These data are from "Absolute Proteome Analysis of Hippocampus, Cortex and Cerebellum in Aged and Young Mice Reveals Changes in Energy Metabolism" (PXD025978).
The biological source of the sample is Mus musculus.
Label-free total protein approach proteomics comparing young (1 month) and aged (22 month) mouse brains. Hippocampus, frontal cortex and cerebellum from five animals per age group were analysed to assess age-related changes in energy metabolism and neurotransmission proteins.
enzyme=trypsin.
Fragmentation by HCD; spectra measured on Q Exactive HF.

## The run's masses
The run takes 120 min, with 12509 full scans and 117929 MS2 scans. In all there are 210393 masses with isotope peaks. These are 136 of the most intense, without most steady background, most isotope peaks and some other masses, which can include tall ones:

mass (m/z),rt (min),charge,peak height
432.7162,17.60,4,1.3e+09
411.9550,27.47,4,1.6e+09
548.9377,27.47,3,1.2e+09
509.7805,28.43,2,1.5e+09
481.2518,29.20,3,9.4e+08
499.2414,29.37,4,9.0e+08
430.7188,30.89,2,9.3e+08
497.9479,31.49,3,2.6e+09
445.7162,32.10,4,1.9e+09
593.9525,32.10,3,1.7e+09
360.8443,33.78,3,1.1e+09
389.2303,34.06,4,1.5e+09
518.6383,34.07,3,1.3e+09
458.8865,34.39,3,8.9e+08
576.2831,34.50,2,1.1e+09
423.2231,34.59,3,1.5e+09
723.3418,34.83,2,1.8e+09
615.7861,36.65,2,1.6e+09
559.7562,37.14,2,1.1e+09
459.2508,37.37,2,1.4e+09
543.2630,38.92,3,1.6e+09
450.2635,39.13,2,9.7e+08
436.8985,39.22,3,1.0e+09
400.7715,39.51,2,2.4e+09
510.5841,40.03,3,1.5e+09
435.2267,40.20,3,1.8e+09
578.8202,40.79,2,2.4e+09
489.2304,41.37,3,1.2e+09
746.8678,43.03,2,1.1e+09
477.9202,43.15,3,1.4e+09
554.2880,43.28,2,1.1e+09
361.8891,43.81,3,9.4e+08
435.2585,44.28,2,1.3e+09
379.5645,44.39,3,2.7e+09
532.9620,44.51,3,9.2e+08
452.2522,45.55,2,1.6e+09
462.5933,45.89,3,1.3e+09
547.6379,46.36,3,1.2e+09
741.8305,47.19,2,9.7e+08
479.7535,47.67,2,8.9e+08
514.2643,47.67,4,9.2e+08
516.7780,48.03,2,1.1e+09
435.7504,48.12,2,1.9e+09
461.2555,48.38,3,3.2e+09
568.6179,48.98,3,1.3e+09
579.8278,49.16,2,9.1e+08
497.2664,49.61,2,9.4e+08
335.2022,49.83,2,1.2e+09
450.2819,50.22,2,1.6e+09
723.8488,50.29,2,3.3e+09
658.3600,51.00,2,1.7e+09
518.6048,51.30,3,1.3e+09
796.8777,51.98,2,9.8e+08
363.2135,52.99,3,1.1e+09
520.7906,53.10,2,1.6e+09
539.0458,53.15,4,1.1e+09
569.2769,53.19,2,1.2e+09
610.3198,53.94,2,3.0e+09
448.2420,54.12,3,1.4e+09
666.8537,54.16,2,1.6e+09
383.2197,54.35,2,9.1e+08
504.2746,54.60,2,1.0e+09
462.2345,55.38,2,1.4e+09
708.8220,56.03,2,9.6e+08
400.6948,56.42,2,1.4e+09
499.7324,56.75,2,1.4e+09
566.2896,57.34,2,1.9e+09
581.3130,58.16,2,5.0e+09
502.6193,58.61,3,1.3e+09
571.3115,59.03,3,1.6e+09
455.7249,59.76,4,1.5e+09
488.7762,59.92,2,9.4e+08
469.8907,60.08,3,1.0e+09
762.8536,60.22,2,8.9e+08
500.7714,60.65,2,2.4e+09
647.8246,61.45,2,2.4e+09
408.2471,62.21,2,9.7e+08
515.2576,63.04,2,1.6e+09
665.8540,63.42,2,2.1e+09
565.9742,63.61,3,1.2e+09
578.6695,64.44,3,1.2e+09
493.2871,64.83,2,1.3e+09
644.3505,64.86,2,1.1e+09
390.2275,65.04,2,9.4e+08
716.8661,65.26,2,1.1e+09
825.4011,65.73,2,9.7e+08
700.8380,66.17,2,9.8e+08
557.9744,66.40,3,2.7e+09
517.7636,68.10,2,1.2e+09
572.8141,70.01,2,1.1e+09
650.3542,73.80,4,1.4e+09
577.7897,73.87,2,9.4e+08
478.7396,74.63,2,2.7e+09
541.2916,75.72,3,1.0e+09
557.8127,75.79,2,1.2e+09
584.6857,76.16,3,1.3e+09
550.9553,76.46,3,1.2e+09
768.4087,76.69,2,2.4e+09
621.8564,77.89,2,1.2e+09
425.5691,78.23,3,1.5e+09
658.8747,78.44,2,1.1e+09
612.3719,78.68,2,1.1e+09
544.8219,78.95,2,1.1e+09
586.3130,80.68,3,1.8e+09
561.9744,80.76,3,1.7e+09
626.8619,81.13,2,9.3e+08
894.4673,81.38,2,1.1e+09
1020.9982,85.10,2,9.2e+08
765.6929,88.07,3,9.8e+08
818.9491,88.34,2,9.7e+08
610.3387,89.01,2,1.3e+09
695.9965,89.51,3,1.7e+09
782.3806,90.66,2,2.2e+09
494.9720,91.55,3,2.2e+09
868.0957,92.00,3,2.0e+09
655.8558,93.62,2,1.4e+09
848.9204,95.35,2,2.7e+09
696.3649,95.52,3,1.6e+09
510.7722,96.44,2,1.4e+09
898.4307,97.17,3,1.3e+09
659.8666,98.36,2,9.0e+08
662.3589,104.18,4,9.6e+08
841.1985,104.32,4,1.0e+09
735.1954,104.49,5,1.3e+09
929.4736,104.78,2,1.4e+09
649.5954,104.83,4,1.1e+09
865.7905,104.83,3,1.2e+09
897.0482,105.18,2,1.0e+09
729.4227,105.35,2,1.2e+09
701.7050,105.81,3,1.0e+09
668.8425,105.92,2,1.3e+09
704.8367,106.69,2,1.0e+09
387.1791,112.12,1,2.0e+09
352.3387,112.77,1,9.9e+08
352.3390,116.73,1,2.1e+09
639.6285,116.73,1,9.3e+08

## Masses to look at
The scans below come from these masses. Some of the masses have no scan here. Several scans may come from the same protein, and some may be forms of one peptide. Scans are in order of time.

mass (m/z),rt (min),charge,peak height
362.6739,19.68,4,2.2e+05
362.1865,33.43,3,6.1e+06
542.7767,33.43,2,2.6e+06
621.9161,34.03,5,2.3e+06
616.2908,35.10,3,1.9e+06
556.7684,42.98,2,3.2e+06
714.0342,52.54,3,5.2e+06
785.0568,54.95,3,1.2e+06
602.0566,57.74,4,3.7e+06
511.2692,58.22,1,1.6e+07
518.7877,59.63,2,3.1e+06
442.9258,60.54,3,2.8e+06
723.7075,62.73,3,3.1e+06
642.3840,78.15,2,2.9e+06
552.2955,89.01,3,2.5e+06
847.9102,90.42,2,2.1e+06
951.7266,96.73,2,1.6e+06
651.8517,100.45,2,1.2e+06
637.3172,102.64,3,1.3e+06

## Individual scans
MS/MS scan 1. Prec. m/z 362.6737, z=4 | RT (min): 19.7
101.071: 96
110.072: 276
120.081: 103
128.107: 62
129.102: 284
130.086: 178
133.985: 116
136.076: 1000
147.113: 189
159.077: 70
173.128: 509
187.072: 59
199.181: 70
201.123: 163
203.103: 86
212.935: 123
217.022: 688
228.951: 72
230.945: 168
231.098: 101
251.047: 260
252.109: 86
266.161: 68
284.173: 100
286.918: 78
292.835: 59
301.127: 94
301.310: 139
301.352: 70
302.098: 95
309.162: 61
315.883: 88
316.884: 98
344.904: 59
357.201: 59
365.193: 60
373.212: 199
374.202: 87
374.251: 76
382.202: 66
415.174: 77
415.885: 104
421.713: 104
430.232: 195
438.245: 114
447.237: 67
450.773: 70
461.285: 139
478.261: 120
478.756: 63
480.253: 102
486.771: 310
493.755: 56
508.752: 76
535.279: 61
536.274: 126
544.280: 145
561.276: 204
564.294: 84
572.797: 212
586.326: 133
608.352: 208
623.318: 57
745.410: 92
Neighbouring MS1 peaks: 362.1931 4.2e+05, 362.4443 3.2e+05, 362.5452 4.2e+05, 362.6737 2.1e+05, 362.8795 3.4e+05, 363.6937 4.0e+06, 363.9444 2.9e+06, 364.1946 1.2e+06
Sequence: VTQCEASENIPEK
Certainty: 90%
Assignments: 147.113 -> y1; 373.212 -> y3; 365.193 -> y6^2+; 508.752 -> y9^2+; 201.123 -> b2; 129.102 -> y1-H2O; 130.086 -> y1-NH3; 173.128 -> a2; 101.071 -> imm. Q
Probably co-isolated: ILNHFSARK (3+, m/z 362.54): 374.251 -> y3; 461.285 -> y4; 608.352 -> y5; 745.410 -> y6

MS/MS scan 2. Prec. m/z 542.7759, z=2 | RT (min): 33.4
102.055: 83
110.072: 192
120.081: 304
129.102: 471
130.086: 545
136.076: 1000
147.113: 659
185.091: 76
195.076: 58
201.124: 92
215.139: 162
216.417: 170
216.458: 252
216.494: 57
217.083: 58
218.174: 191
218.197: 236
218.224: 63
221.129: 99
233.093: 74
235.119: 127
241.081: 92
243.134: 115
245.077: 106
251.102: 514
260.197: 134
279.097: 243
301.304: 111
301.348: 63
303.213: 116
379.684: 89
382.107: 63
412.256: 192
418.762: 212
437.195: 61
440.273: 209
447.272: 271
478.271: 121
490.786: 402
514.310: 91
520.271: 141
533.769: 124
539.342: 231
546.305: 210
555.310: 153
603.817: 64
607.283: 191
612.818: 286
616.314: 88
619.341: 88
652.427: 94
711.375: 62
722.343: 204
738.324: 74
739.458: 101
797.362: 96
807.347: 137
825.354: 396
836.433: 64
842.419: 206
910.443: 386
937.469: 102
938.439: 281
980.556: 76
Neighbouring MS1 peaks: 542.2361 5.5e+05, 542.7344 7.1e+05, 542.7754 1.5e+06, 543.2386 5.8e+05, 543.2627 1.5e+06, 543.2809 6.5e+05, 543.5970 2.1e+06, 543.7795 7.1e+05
Sequence: FTSRDMSLK
Certainty: 90%
Assignments: 147.113 -> y1; 260.197 -> y2; 478.271 -> y4; 836.433 -> y7; 937.469 -> y8; 607.283 -> b5; 738.324 -> b6; 825.354 -> b7; 938.439 -> b8; 129.102 -> y1-H2O; 130.086 -> y1-NH3; 807.347 -> b7-H2O; 221.129 -> a2; 797.362 -> a7; 910.443 -> a8; 533.769 -> precursor-H2O^2+; 120.081 -> imm. F

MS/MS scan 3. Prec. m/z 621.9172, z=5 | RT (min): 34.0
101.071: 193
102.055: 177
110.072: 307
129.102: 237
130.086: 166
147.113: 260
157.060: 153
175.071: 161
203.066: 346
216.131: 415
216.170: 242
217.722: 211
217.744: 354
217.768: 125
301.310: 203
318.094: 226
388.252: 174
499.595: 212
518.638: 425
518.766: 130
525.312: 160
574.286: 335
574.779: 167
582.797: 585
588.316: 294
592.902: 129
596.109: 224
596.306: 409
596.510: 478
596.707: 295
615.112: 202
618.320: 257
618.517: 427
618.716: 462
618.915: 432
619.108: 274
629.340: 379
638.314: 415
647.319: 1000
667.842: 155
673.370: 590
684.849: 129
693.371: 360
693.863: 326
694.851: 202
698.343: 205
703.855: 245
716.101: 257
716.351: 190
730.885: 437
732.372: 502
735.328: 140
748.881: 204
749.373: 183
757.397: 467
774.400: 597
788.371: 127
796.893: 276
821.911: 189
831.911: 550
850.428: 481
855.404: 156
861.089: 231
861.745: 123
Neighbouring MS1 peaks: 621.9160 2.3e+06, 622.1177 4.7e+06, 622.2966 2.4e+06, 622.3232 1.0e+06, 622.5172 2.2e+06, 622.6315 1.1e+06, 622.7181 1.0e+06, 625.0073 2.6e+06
Sequence: EPPRAANRASDQLGEQQGRPFSSTHAAVK
Certainty: 90%
Assignments: 147.113 -> y1; 388.252 -> y4; 525.312 -> y5; 629.340 -> y12^2+; 693.371 -> y13^2+; 757.397 -> y14^2+; 821.911 -> y15^2+; 850.428 -> y16^2+; 596.109 -> y28^5+; 647.319 -> b12^2+; 703.855 -> b13^2+; 732.372 -> b14^2+; 796.893 -> b15^2+; 574.286 -> b16^3+; 861.089 -> b24^3+; 129.102 -> y1-H2O; 130.086 -> y1-NH3; 684.849 -> y13-NH3^2+; 748.881 -> y14-NH3^2+; 574.779 -> b11-NH3^2+; 638.314 -> b12-H2O^2+; 694.851 -> b13-H2O^2+; 788.371 -> b15-NH3^2+; 102.055 -> a1; 618.320 -> precursor-H2O^5+; 618.517 -> precursor-NH3^5+; 157.060 -> internal SS-H2O; 175.071 -> internal SS; 203.066 -> internal SD; 101.071 -> imm. Q; 110.072 -> imm. H; 596.306 -> y28^5+ 13C; 596.510 -> y28^5+ 13C2; 596.707 -> y28^5+ 13C3; 618.716 -> precursor-NH3^5+ 13C; 618.915 -> precursor-NH3^5+ 13C2

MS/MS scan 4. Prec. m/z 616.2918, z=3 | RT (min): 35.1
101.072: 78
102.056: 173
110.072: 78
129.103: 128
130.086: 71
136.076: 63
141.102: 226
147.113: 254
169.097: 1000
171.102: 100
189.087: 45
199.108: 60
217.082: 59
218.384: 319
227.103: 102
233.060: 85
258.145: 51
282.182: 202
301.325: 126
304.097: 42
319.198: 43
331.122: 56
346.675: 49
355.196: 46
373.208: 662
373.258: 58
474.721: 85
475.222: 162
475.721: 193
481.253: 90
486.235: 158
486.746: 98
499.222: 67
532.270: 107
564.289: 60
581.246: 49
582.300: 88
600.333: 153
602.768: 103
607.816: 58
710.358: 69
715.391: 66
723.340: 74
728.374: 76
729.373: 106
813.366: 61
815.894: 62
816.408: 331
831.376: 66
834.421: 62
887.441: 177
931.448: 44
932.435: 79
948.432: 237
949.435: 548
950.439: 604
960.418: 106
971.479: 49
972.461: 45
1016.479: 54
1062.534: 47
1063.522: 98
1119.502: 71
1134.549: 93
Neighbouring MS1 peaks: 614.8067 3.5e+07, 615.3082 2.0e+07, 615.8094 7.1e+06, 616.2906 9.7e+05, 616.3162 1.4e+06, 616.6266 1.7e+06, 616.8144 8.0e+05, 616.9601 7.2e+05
Sequence: ENRVTQCEASENIPEK
Certainty: 99%
Assignments: 147.113 -> y1; 373.208 -> y3; 600.333 -> y5; 729.373 -> y6; 816.408 -> y7; 887.441 -> y8; 1016.479 -> y9; 1119.502 -> y10; 728.374 -> b6; 831.376 -> b7; 960.418 -> b8; 129.103 -> y1-H2O; 130.086 -> y1-NH3; 258.145 -> y2-H2O; 355.196 -> y3-H2O; 481.253 -> b4-H2O; 582.300 -> b5-H2O; 710.358 -> b6-H2O; 813.366 -> b7-H2O; 102.056 -> a1; 304.097 -> internal CEA; 331.122 -> internal SEN; 101.072 -> imm. Q

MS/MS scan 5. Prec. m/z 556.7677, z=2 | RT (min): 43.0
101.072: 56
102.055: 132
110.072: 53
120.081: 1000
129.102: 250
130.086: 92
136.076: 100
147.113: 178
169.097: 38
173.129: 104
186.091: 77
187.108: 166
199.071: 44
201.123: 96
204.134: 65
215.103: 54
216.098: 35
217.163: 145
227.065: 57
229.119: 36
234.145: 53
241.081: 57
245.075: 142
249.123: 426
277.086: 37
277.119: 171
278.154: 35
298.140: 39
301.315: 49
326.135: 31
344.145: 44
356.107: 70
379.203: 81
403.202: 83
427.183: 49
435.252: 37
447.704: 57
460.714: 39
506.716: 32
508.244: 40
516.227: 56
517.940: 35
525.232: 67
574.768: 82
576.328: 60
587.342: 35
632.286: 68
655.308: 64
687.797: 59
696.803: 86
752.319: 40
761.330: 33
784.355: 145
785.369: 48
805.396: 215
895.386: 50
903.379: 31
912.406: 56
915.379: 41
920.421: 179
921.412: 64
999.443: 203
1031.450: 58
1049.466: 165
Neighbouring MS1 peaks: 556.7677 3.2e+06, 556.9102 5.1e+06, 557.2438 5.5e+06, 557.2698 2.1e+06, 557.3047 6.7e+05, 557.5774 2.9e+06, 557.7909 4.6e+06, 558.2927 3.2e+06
Sequence: ISQEFETMK
Certainty: 99%
Assignments: 147.113 -> y1; 278.154 -> y2; 379.203 -> y3; 508.244 -> y4; 655.308 -> y5; 784.355 -> y6; 912.406 -> y7; 999.443 -> y8; 201.123 -> b2; 129.102 -> y1-H2O; 130.086 -> y1-NH3; 895.386 -> y7-NH3; 447.704 -> y7-H2O^2+; 173.129 -> a2; 101.072 -> imm. Q; 102.055 -> imm. E; 120.081 -> imm. F

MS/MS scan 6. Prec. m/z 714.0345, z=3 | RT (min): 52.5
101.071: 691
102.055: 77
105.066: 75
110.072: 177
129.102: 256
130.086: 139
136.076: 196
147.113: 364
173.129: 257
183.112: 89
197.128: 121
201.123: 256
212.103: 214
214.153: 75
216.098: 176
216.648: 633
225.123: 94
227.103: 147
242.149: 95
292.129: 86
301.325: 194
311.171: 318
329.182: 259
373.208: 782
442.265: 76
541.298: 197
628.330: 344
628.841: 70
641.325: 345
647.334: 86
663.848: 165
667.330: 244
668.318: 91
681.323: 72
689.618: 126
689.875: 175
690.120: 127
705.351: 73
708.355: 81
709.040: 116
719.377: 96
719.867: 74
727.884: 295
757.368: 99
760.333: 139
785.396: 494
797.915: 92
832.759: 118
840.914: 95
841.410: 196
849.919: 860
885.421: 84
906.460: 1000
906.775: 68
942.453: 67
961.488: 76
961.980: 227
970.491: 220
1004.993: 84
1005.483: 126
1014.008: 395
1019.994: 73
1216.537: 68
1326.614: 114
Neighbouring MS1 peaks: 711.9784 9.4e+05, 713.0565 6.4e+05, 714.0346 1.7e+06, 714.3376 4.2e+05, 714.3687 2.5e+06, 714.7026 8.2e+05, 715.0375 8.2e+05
Sequence: LSQLEDQATRLQESPAPEK
Certainty: 99%
Assignments: 147.113 -> y1; 373.208 -> y3; 541.298 -> y5; 628.330 -> y6; 757.368 -> y7; 663.848 -> y12^2+; 727.884 -> y13^2+; 785.396 -> y14^2+; 849.919 -> y15^2+; 906.460 -> y16^2+; 970.491 -> y17^2+; 1014.008 -> y18^2+; 201.123 -> b2; 329.182 -> b3; 442.265 -> b4; 129.102 -> y1-H2O; 130.086 -> y1-NH3; 840.914 -> y15-H2O^2+; 841.410 -> y15-NH3^2+; 961.488 -> y17-H2O^2+; 961.980 -> y17-NH3^2+; 1004.993 -> y18-H2O^2+; 1005.483 -> y18-NH3^2+; 183.112 -> b2-H2O; 311.171 -> b3-H2O; 668.318 -> b6-H2O; 173.129 -> a2; 708.355 -> precursor-NH3^3+; 214.153 -> internal QL-CO; 216.098 -> internal SQ; 227.103 -> internal PE; 242.149 -> internal QL; 101.071 -> imm. Q; 102.055 -> imm. E

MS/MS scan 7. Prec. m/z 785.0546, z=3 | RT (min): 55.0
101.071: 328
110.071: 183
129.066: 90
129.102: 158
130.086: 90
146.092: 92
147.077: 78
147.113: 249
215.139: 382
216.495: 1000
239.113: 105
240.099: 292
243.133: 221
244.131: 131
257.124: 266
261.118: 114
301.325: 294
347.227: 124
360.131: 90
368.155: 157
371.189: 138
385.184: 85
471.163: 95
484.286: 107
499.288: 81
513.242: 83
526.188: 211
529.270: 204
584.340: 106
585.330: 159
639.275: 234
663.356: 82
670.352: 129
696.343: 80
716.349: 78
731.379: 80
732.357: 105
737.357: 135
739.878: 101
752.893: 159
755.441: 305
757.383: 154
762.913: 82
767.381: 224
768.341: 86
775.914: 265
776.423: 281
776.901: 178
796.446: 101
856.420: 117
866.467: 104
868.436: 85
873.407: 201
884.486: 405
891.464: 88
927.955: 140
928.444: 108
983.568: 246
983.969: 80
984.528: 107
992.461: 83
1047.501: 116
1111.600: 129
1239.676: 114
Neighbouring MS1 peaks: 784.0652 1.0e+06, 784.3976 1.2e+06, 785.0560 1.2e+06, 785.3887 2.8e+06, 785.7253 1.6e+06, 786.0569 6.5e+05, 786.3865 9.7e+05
Sequence: LEQQCQQQQQQVEGLTHSLK
Certainty: 99%
Assignments: 147.113 -> y1; 347.227 -> y3; 484.286 -> y4; 585.330 -> y5; 755.441 -> y7; 884.486 -> y8; 983.568 -> y9; 1111.600 -> y10; 1239.676 -> y11; 927.955 -> y16^2+; 243.133 -> b2; 371.189 -> b3; 1047.501 -> b18^2+; 129.102 -> y1-H2O; 130.086 -> y1-NH3; 866.467 -> y8-H2O; 739.878 -> y13-NH3^2+; 215.139 -> a2; 360.131 -> internal QQC; 385.184 -> internal QQQ; 513.242 -> internal QQQQ; 101.071 -> imm. Q; 110.071 -> imm. H

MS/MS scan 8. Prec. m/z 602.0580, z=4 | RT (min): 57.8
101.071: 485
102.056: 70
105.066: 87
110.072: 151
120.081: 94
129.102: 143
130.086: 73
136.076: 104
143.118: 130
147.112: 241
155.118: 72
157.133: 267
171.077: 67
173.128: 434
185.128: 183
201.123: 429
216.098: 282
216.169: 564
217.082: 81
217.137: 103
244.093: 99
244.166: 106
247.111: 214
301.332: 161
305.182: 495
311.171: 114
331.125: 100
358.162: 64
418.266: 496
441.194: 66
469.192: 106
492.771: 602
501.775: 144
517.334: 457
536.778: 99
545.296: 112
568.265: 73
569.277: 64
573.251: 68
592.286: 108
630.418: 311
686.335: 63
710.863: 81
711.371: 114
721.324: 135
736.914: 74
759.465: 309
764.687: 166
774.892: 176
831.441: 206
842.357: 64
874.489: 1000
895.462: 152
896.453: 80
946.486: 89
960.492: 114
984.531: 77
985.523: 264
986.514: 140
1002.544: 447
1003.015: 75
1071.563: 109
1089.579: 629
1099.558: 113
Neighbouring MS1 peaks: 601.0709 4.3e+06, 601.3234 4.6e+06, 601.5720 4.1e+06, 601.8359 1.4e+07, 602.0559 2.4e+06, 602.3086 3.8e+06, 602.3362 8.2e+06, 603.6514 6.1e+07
Sequence: LATDNTQLQTRVETLECERGK
Certainty: 90%
Assignments: 147.112 -> y1; 592.286 -> y5; 721.324 -> y6; 710.863 -> y12^2+; 774.892 -> y13^2+; 831.441 -> y14^2+; 895.462 -> y15^2+; 1003.015 -> y17^2+; 185.128 -> b2; 129.102 -> y1-H2O; 130.086 -> y1-NH3; 157.133 -> a2; 101.071 -> imm. Q; 102.056 -> imm. E; 711.371 -> y12^2+ 13C
Probably co-isolated: LSQDEIVLGTK (2+, m/z 601.83): 201.123 -> b2; 305.182 -> y3; 418.266 -> y4; 517.334 -> y5; 573.251 -> b5; 630.418 -> y6; 686.335 -> b6; 759.465 -> y7; 874.489 -> y8; 1002.544 -> y9; 1089.579 -> y10

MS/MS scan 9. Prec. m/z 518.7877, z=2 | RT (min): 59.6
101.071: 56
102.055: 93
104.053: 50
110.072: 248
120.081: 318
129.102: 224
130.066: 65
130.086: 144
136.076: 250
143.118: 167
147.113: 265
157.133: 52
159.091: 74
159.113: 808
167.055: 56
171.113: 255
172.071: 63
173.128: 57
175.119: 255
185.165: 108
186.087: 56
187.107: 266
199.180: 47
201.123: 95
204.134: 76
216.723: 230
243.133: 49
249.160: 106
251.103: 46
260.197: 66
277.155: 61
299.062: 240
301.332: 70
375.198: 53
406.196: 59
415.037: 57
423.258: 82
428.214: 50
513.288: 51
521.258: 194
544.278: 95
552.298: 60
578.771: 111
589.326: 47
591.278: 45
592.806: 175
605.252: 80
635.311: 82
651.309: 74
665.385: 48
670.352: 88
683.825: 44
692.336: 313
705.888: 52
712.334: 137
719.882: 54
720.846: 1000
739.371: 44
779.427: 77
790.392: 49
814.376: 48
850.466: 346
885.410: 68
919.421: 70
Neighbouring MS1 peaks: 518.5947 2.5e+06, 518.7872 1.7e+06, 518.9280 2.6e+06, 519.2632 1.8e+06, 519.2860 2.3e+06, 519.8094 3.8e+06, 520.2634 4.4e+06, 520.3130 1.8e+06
Sequence: SVANLEYLK
Certainty: 99%
Assignments: 147.113 -> y1; 260.197 -> y2; 423.258 -> y3; 552.298 -> y4; 665.385 -> y5; 779.427 -> y6; 850.466 -> y7; 187.107 -> b2; 129.102 -> y1-H2O; 130.086 -> y1-NH3; 159.113 -> a2; 406.196 -> internal LEY; 428.214 -> internal ANLE; 102.055 -> imm. E; 136.076 -> imm. Y

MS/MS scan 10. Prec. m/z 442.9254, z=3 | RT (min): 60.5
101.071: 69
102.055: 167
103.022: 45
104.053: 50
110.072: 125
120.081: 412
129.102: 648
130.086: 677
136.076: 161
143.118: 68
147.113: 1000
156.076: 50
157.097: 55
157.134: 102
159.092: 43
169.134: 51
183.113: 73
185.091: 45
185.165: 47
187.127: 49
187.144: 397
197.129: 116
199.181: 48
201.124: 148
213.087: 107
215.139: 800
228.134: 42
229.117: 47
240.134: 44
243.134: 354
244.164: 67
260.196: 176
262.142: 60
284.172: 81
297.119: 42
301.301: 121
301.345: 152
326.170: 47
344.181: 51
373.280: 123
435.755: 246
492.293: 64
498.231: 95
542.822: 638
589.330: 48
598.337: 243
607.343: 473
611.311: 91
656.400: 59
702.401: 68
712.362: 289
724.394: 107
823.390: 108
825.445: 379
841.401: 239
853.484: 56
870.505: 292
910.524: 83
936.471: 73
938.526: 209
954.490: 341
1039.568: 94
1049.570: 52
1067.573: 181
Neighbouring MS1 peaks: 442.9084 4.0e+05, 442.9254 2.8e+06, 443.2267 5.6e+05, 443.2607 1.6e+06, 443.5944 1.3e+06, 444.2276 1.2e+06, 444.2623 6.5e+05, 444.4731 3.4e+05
Sequence: LETLPREDLIK
Certainty: 99%
Assignments: 147.113 -> y1; 260.196 -> y2; 373.280 -> y3; 187.144 -> y3^2+; 870.505 -> y7; 435.755 -> y7^2+; 492.293 -> y8^2+; 542.822 -> y9^2+; 607.343 -> y10^2+; 243.134 -> b2; 344.181 -> b3; 954.490 -> b8; 1067.573 -> b9; 129.102 -> y1-H2O; 130.086 -> y1-NH3; 853.484 -> y7-NH3; 598.337 -> y10-H2O^2+; 326.170 -> b3-H2O; 936.471 -> b8-H2O; 1049.570 -> b9-H2O; 215.139 -> a2; 201.124 -> internal DL-CO; 229.117 -> internal DL; 498.231 -> internal PRED; 611.311 -> internal PREDL; 724.394 -> internal PREDLI; 102.055 -> imm. E

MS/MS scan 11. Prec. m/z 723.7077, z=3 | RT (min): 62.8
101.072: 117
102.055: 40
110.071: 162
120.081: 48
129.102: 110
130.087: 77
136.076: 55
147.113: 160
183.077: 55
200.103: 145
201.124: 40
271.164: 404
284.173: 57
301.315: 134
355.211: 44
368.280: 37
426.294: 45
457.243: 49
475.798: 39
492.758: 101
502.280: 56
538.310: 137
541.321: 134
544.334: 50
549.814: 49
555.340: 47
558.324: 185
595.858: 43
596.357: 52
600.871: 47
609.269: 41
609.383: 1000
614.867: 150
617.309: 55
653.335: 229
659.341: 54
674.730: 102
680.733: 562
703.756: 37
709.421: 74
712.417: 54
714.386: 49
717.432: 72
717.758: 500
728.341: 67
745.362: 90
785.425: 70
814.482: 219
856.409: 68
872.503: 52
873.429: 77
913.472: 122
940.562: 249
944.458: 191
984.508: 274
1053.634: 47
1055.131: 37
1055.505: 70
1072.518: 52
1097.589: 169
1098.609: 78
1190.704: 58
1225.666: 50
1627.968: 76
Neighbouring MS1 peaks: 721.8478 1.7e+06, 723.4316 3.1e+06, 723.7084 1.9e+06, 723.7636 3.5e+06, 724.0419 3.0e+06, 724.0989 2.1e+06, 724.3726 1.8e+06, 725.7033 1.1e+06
Sequence: AQLSRDLEALQAQQDFAHK
Certainty: 99%
Assignments: 147.113 -> y1; 284.173 -> y2; 355.211 -> y3; 502.280 -> y4; 617.309 -> y5; 745.362 -> y6; 873.429 -> y7; 944.458 -> y8; 1072.518 -> y9; 200.103 -> b2; 913.472 -> b8; 457.243 -> b8^2+; 984.508 -> b9; 492.758 -> b9^2+; 1097.589 -> b10; 1225.666 -> b11; 129.102 -> y1-H2O; 130.087 -> y1-NH3; 728.341 -> y6-NH3; 856.409 -> y7-NH3; 1055.505 -> y9-NH3; 183.077 -> b2-NH3; 538.310 -> b5-H2O; 653.335 -> b6-H2O; 101.072 -> imm. Q; 102.055 -> imm. E; 110.071 -> imm. H; 120.081 -> imm. F

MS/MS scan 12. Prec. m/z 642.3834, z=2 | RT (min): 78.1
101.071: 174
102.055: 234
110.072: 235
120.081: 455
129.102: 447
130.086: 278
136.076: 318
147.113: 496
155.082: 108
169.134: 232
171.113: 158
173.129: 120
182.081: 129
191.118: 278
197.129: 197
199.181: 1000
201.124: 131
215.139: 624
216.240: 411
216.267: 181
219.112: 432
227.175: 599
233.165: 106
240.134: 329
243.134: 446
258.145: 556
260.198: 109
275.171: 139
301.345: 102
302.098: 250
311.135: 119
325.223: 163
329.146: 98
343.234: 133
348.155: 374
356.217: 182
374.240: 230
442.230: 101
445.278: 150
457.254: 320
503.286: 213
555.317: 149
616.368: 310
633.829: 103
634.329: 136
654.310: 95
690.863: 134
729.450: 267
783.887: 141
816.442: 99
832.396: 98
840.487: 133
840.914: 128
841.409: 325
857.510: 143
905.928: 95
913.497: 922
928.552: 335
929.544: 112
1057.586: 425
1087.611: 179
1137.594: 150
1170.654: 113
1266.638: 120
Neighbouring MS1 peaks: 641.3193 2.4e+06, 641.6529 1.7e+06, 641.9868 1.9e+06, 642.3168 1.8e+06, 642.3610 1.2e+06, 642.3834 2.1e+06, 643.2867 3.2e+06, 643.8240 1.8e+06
Sequence: LLEAQILEVQK
Certainty: 99%
Assignments: 147.113 -> y1; 275.171 -> y2; 374.240 -> y3; 503.286 -> y4; 616.368 -> y5; 729.450 -> y6; 857.510 -> y7; 928.552 -> y8; 1057.586 -> y9; 227.175 -> b2; 356.217 -> b3; 555.317 -> b5; 129.102 -> y1-H2O; 130.086 -> y1-NH3; 258.145 -> y2-NH3; 840.487 -> y7-NH3; 199.181 -> a2; 311.135 -> internal EAQ-H2O; 329.146 -> internal EAQ; 442.230 -> internal LEAQ; 101.071 -> imm. Q; 102.055 -> imm. E

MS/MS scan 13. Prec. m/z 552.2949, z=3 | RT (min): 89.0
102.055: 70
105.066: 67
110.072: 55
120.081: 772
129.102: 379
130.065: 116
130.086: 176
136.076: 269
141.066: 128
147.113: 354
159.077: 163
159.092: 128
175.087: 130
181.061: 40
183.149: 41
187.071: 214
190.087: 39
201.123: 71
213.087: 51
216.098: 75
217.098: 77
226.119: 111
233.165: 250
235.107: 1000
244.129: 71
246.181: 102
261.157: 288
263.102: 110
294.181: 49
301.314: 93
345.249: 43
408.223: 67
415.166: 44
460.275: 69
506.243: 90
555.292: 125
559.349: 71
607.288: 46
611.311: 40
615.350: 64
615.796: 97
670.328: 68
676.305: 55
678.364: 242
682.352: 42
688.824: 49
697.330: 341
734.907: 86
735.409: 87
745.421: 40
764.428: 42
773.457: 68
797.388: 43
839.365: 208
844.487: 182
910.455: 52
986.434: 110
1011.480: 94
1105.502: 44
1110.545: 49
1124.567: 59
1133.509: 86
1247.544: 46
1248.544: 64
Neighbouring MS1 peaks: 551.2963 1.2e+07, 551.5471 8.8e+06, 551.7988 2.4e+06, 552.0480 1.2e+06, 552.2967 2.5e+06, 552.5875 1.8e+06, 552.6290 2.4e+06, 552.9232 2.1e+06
Sequence: GELPRGWNWVDVVK
Certainty: 99%
Assignments: 147.113 -> y1; 246.181 -> y2; 345.249 -> y3; 460.275 -> y4; 559.349 -> y5; 745.421 -> y6; 678.364 -> y11^2+; 734.907 -> y12^2+; 187.071 -> b2; 910.455 -> b8; 129.102 -> y1-H2O; 130.086 -> y1-NH3; 159.077 -> a2; 797.388 -> internal PRGWNW; 102.055 -> imm. E; 159.092 -> imm. W; 735.409 -> y12^2+ 13C
Probably co-isolated: DFYQREFDFFNK (3+, m/z 552.59): 261.157 -> y2; 263.102 -> b2; 408.223 -> y3; 555.292 -> y4; 839.365 -> b6; 986.434 -> b7

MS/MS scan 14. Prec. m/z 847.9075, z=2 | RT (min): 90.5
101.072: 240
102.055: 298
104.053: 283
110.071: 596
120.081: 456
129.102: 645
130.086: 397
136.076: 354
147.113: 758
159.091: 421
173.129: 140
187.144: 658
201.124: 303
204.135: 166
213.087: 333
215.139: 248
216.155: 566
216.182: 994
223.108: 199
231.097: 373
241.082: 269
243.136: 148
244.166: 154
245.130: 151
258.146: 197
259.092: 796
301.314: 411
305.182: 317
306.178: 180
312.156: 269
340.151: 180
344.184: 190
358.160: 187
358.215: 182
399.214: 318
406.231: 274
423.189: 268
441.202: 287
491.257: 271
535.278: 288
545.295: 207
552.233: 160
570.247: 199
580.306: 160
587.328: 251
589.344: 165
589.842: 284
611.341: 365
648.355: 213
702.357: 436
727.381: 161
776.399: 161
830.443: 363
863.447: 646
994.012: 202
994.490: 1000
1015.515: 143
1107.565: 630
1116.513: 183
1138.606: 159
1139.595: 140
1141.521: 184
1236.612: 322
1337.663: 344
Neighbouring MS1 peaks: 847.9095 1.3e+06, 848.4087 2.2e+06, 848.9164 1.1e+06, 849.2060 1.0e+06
Sequence: EEVTELMSQIETSAK
Certainty: 99%
Assignments: 147.113 -> y1; 305.182 -> y3; 406.231 -> y4; 535.278 -> y5; 648.355 -> y6; 863.447 -> y8; 994.490 -> y9; 1107.565 -> y10; 1236.612 -> y11; 1337.663 -> y12; 259.092 -> b2; 358.160 -> b3; 129.102 -> y1-H2O; 130.086 -> y1-NH3; 201.124 -> y2-NH3; 241.082 -> b2-H2O; 340.151 -> b3-H2O; 441.202 -> b4-H2O; 570.247 -> b5-H2O; 102.055 -> a1; 231.097 -> a2; 215.139 -> internal EL-CO; 243.136 -> internal EL; 245.130 -> internal LM; 344.184 -> internal TEL; 101.072 -> imm. Q; 104.053 -> imm. M

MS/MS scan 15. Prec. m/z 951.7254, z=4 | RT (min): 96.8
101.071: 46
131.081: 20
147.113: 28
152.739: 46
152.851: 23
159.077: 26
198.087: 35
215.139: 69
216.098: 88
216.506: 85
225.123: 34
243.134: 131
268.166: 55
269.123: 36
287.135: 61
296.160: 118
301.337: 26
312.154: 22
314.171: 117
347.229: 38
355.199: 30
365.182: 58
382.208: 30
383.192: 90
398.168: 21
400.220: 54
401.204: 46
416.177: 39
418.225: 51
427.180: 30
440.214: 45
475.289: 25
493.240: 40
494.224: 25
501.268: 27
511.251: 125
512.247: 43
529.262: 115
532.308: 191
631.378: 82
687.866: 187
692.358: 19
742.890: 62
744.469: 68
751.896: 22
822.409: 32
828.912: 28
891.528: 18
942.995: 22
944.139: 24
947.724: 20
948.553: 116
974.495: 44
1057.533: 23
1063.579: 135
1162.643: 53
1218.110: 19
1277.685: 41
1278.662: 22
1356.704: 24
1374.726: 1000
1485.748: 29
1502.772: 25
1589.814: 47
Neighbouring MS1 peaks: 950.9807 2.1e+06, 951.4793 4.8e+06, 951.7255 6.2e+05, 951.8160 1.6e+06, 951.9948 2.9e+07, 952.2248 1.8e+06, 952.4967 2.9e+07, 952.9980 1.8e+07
Sequence: unassigned

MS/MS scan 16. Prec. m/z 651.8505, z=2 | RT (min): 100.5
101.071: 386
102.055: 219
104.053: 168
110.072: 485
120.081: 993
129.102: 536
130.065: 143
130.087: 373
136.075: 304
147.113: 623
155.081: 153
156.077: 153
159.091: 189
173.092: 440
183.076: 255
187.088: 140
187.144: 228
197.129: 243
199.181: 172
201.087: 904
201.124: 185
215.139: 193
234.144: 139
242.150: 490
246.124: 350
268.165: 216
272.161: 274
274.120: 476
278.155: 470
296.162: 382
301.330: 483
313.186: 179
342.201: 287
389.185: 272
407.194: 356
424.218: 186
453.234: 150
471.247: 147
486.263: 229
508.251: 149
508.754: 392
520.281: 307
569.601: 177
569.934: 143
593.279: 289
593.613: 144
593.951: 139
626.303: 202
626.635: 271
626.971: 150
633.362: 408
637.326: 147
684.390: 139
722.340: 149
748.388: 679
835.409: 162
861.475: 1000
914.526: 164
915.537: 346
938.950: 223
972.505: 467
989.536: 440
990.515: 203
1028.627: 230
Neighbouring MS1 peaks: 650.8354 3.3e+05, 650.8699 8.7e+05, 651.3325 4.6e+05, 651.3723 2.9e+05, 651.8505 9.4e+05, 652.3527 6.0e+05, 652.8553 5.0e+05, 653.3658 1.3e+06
Sequence: EALQLDLLEMK
Certainty: 99%
Assignments: 147.113 -> y1; 278.155 -> y2; 407.194 -> y3; 520.281 -> y4; 633.362 -> y5; 748.388 -> y6; 861.475 -> y7; 989.536 -> y8; 201.087 -> b2; 129.102 -> y1-H2O; 130.087 -> y1-NH3; 389.185 -> y3-H2O; 972.505 -> y8-NH3; 486.263 -> y8-H2O^2+; 183.076 -> b2-H2O; 296.162 -> b3-H2O; 424.218 -> b4-H2O; 102.055 -> a1; 173.092 -> a2; 242.150 -> internal LQ; 313.186 -> internal ALQ; 342.201 -> internal LDL; 471.247 -> internal DLLE; 101.071 -> imm. Q; 104.053 -> imm. M

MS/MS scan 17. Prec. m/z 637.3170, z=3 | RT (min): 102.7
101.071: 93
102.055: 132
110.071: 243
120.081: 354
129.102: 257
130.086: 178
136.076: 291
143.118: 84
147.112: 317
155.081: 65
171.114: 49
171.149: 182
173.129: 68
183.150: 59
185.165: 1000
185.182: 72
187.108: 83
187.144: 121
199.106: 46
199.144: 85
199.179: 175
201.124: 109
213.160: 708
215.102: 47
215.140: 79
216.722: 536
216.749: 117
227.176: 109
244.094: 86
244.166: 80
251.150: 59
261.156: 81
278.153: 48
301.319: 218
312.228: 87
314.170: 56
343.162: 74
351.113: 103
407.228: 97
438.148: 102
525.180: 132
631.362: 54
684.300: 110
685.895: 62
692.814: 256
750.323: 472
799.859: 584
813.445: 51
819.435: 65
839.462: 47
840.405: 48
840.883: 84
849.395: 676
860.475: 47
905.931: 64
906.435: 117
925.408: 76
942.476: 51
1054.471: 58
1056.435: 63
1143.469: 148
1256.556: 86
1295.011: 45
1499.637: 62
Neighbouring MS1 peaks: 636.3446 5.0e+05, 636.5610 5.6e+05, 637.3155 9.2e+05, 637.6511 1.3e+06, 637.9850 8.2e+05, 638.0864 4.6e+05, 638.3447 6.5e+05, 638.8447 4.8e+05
Sequence: no peptide assigned

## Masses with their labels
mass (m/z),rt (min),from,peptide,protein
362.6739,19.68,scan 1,VTQCEASENIPEK,Gcc2
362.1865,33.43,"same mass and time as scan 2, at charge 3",FTSRDMSLK,-
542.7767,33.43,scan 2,FTSRDMSLK,-
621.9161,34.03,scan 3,EPPRAANRASDQLGEQQGRPFSSTHAAVK,Numa1
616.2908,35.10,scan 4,ENRVTQCEASENIPEK,Gcc2
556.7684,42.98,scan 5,ISQEFETMK,Gcc2
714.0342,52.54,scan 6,LSQLEDQATRLQESPAPEK,Numa1
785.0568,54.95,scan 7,LEQQCQQQQQQVEGLTHSLK,Numa1
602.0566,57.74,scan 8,LATDNTQLQTRVETLECERGK,Numa1
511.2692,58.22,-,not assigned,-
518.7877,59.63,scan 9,SVANLEYLK,Gcc2
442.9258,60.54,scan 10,LETLPREDLIK,Gcc2
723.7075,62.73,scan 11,AQLSRDLEALQAQQDFAHK,Gcc2
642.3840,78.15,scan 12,LLEAQILEVQK,Gcc2
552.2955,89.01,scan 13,GELPRGWNWVDVVK,Rwdd4
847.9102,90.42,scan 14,EEVTELMSQIETSAK,Gcc2
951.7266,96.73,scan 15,not assigned,-
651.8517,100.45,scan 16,EALQLDLLEMK,Gcc2
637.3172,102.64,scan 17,not assigned,-

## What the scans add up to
- Scans 1, 4, 5, 9, 10, 11, 12, 14 and 16: 9 peptides of GRIP and coiled-coil domain-containing protein 2 (Gcc2, Q8CHG3). These scans cover residues 21-31, 249-263, 274-289, 496-504, 694-712, 846-856, 1076-1086 and 1608-1616 of its 1680 residues.
- Scans 3, 6, 7 and 8: 4 peptides of Nuclear mitotic apparatus protein 1 (Numa1, E9Q7G0). These scans cover residues 385-403, 423-443, 927-955 and 1128-1147 of its 2094 residues.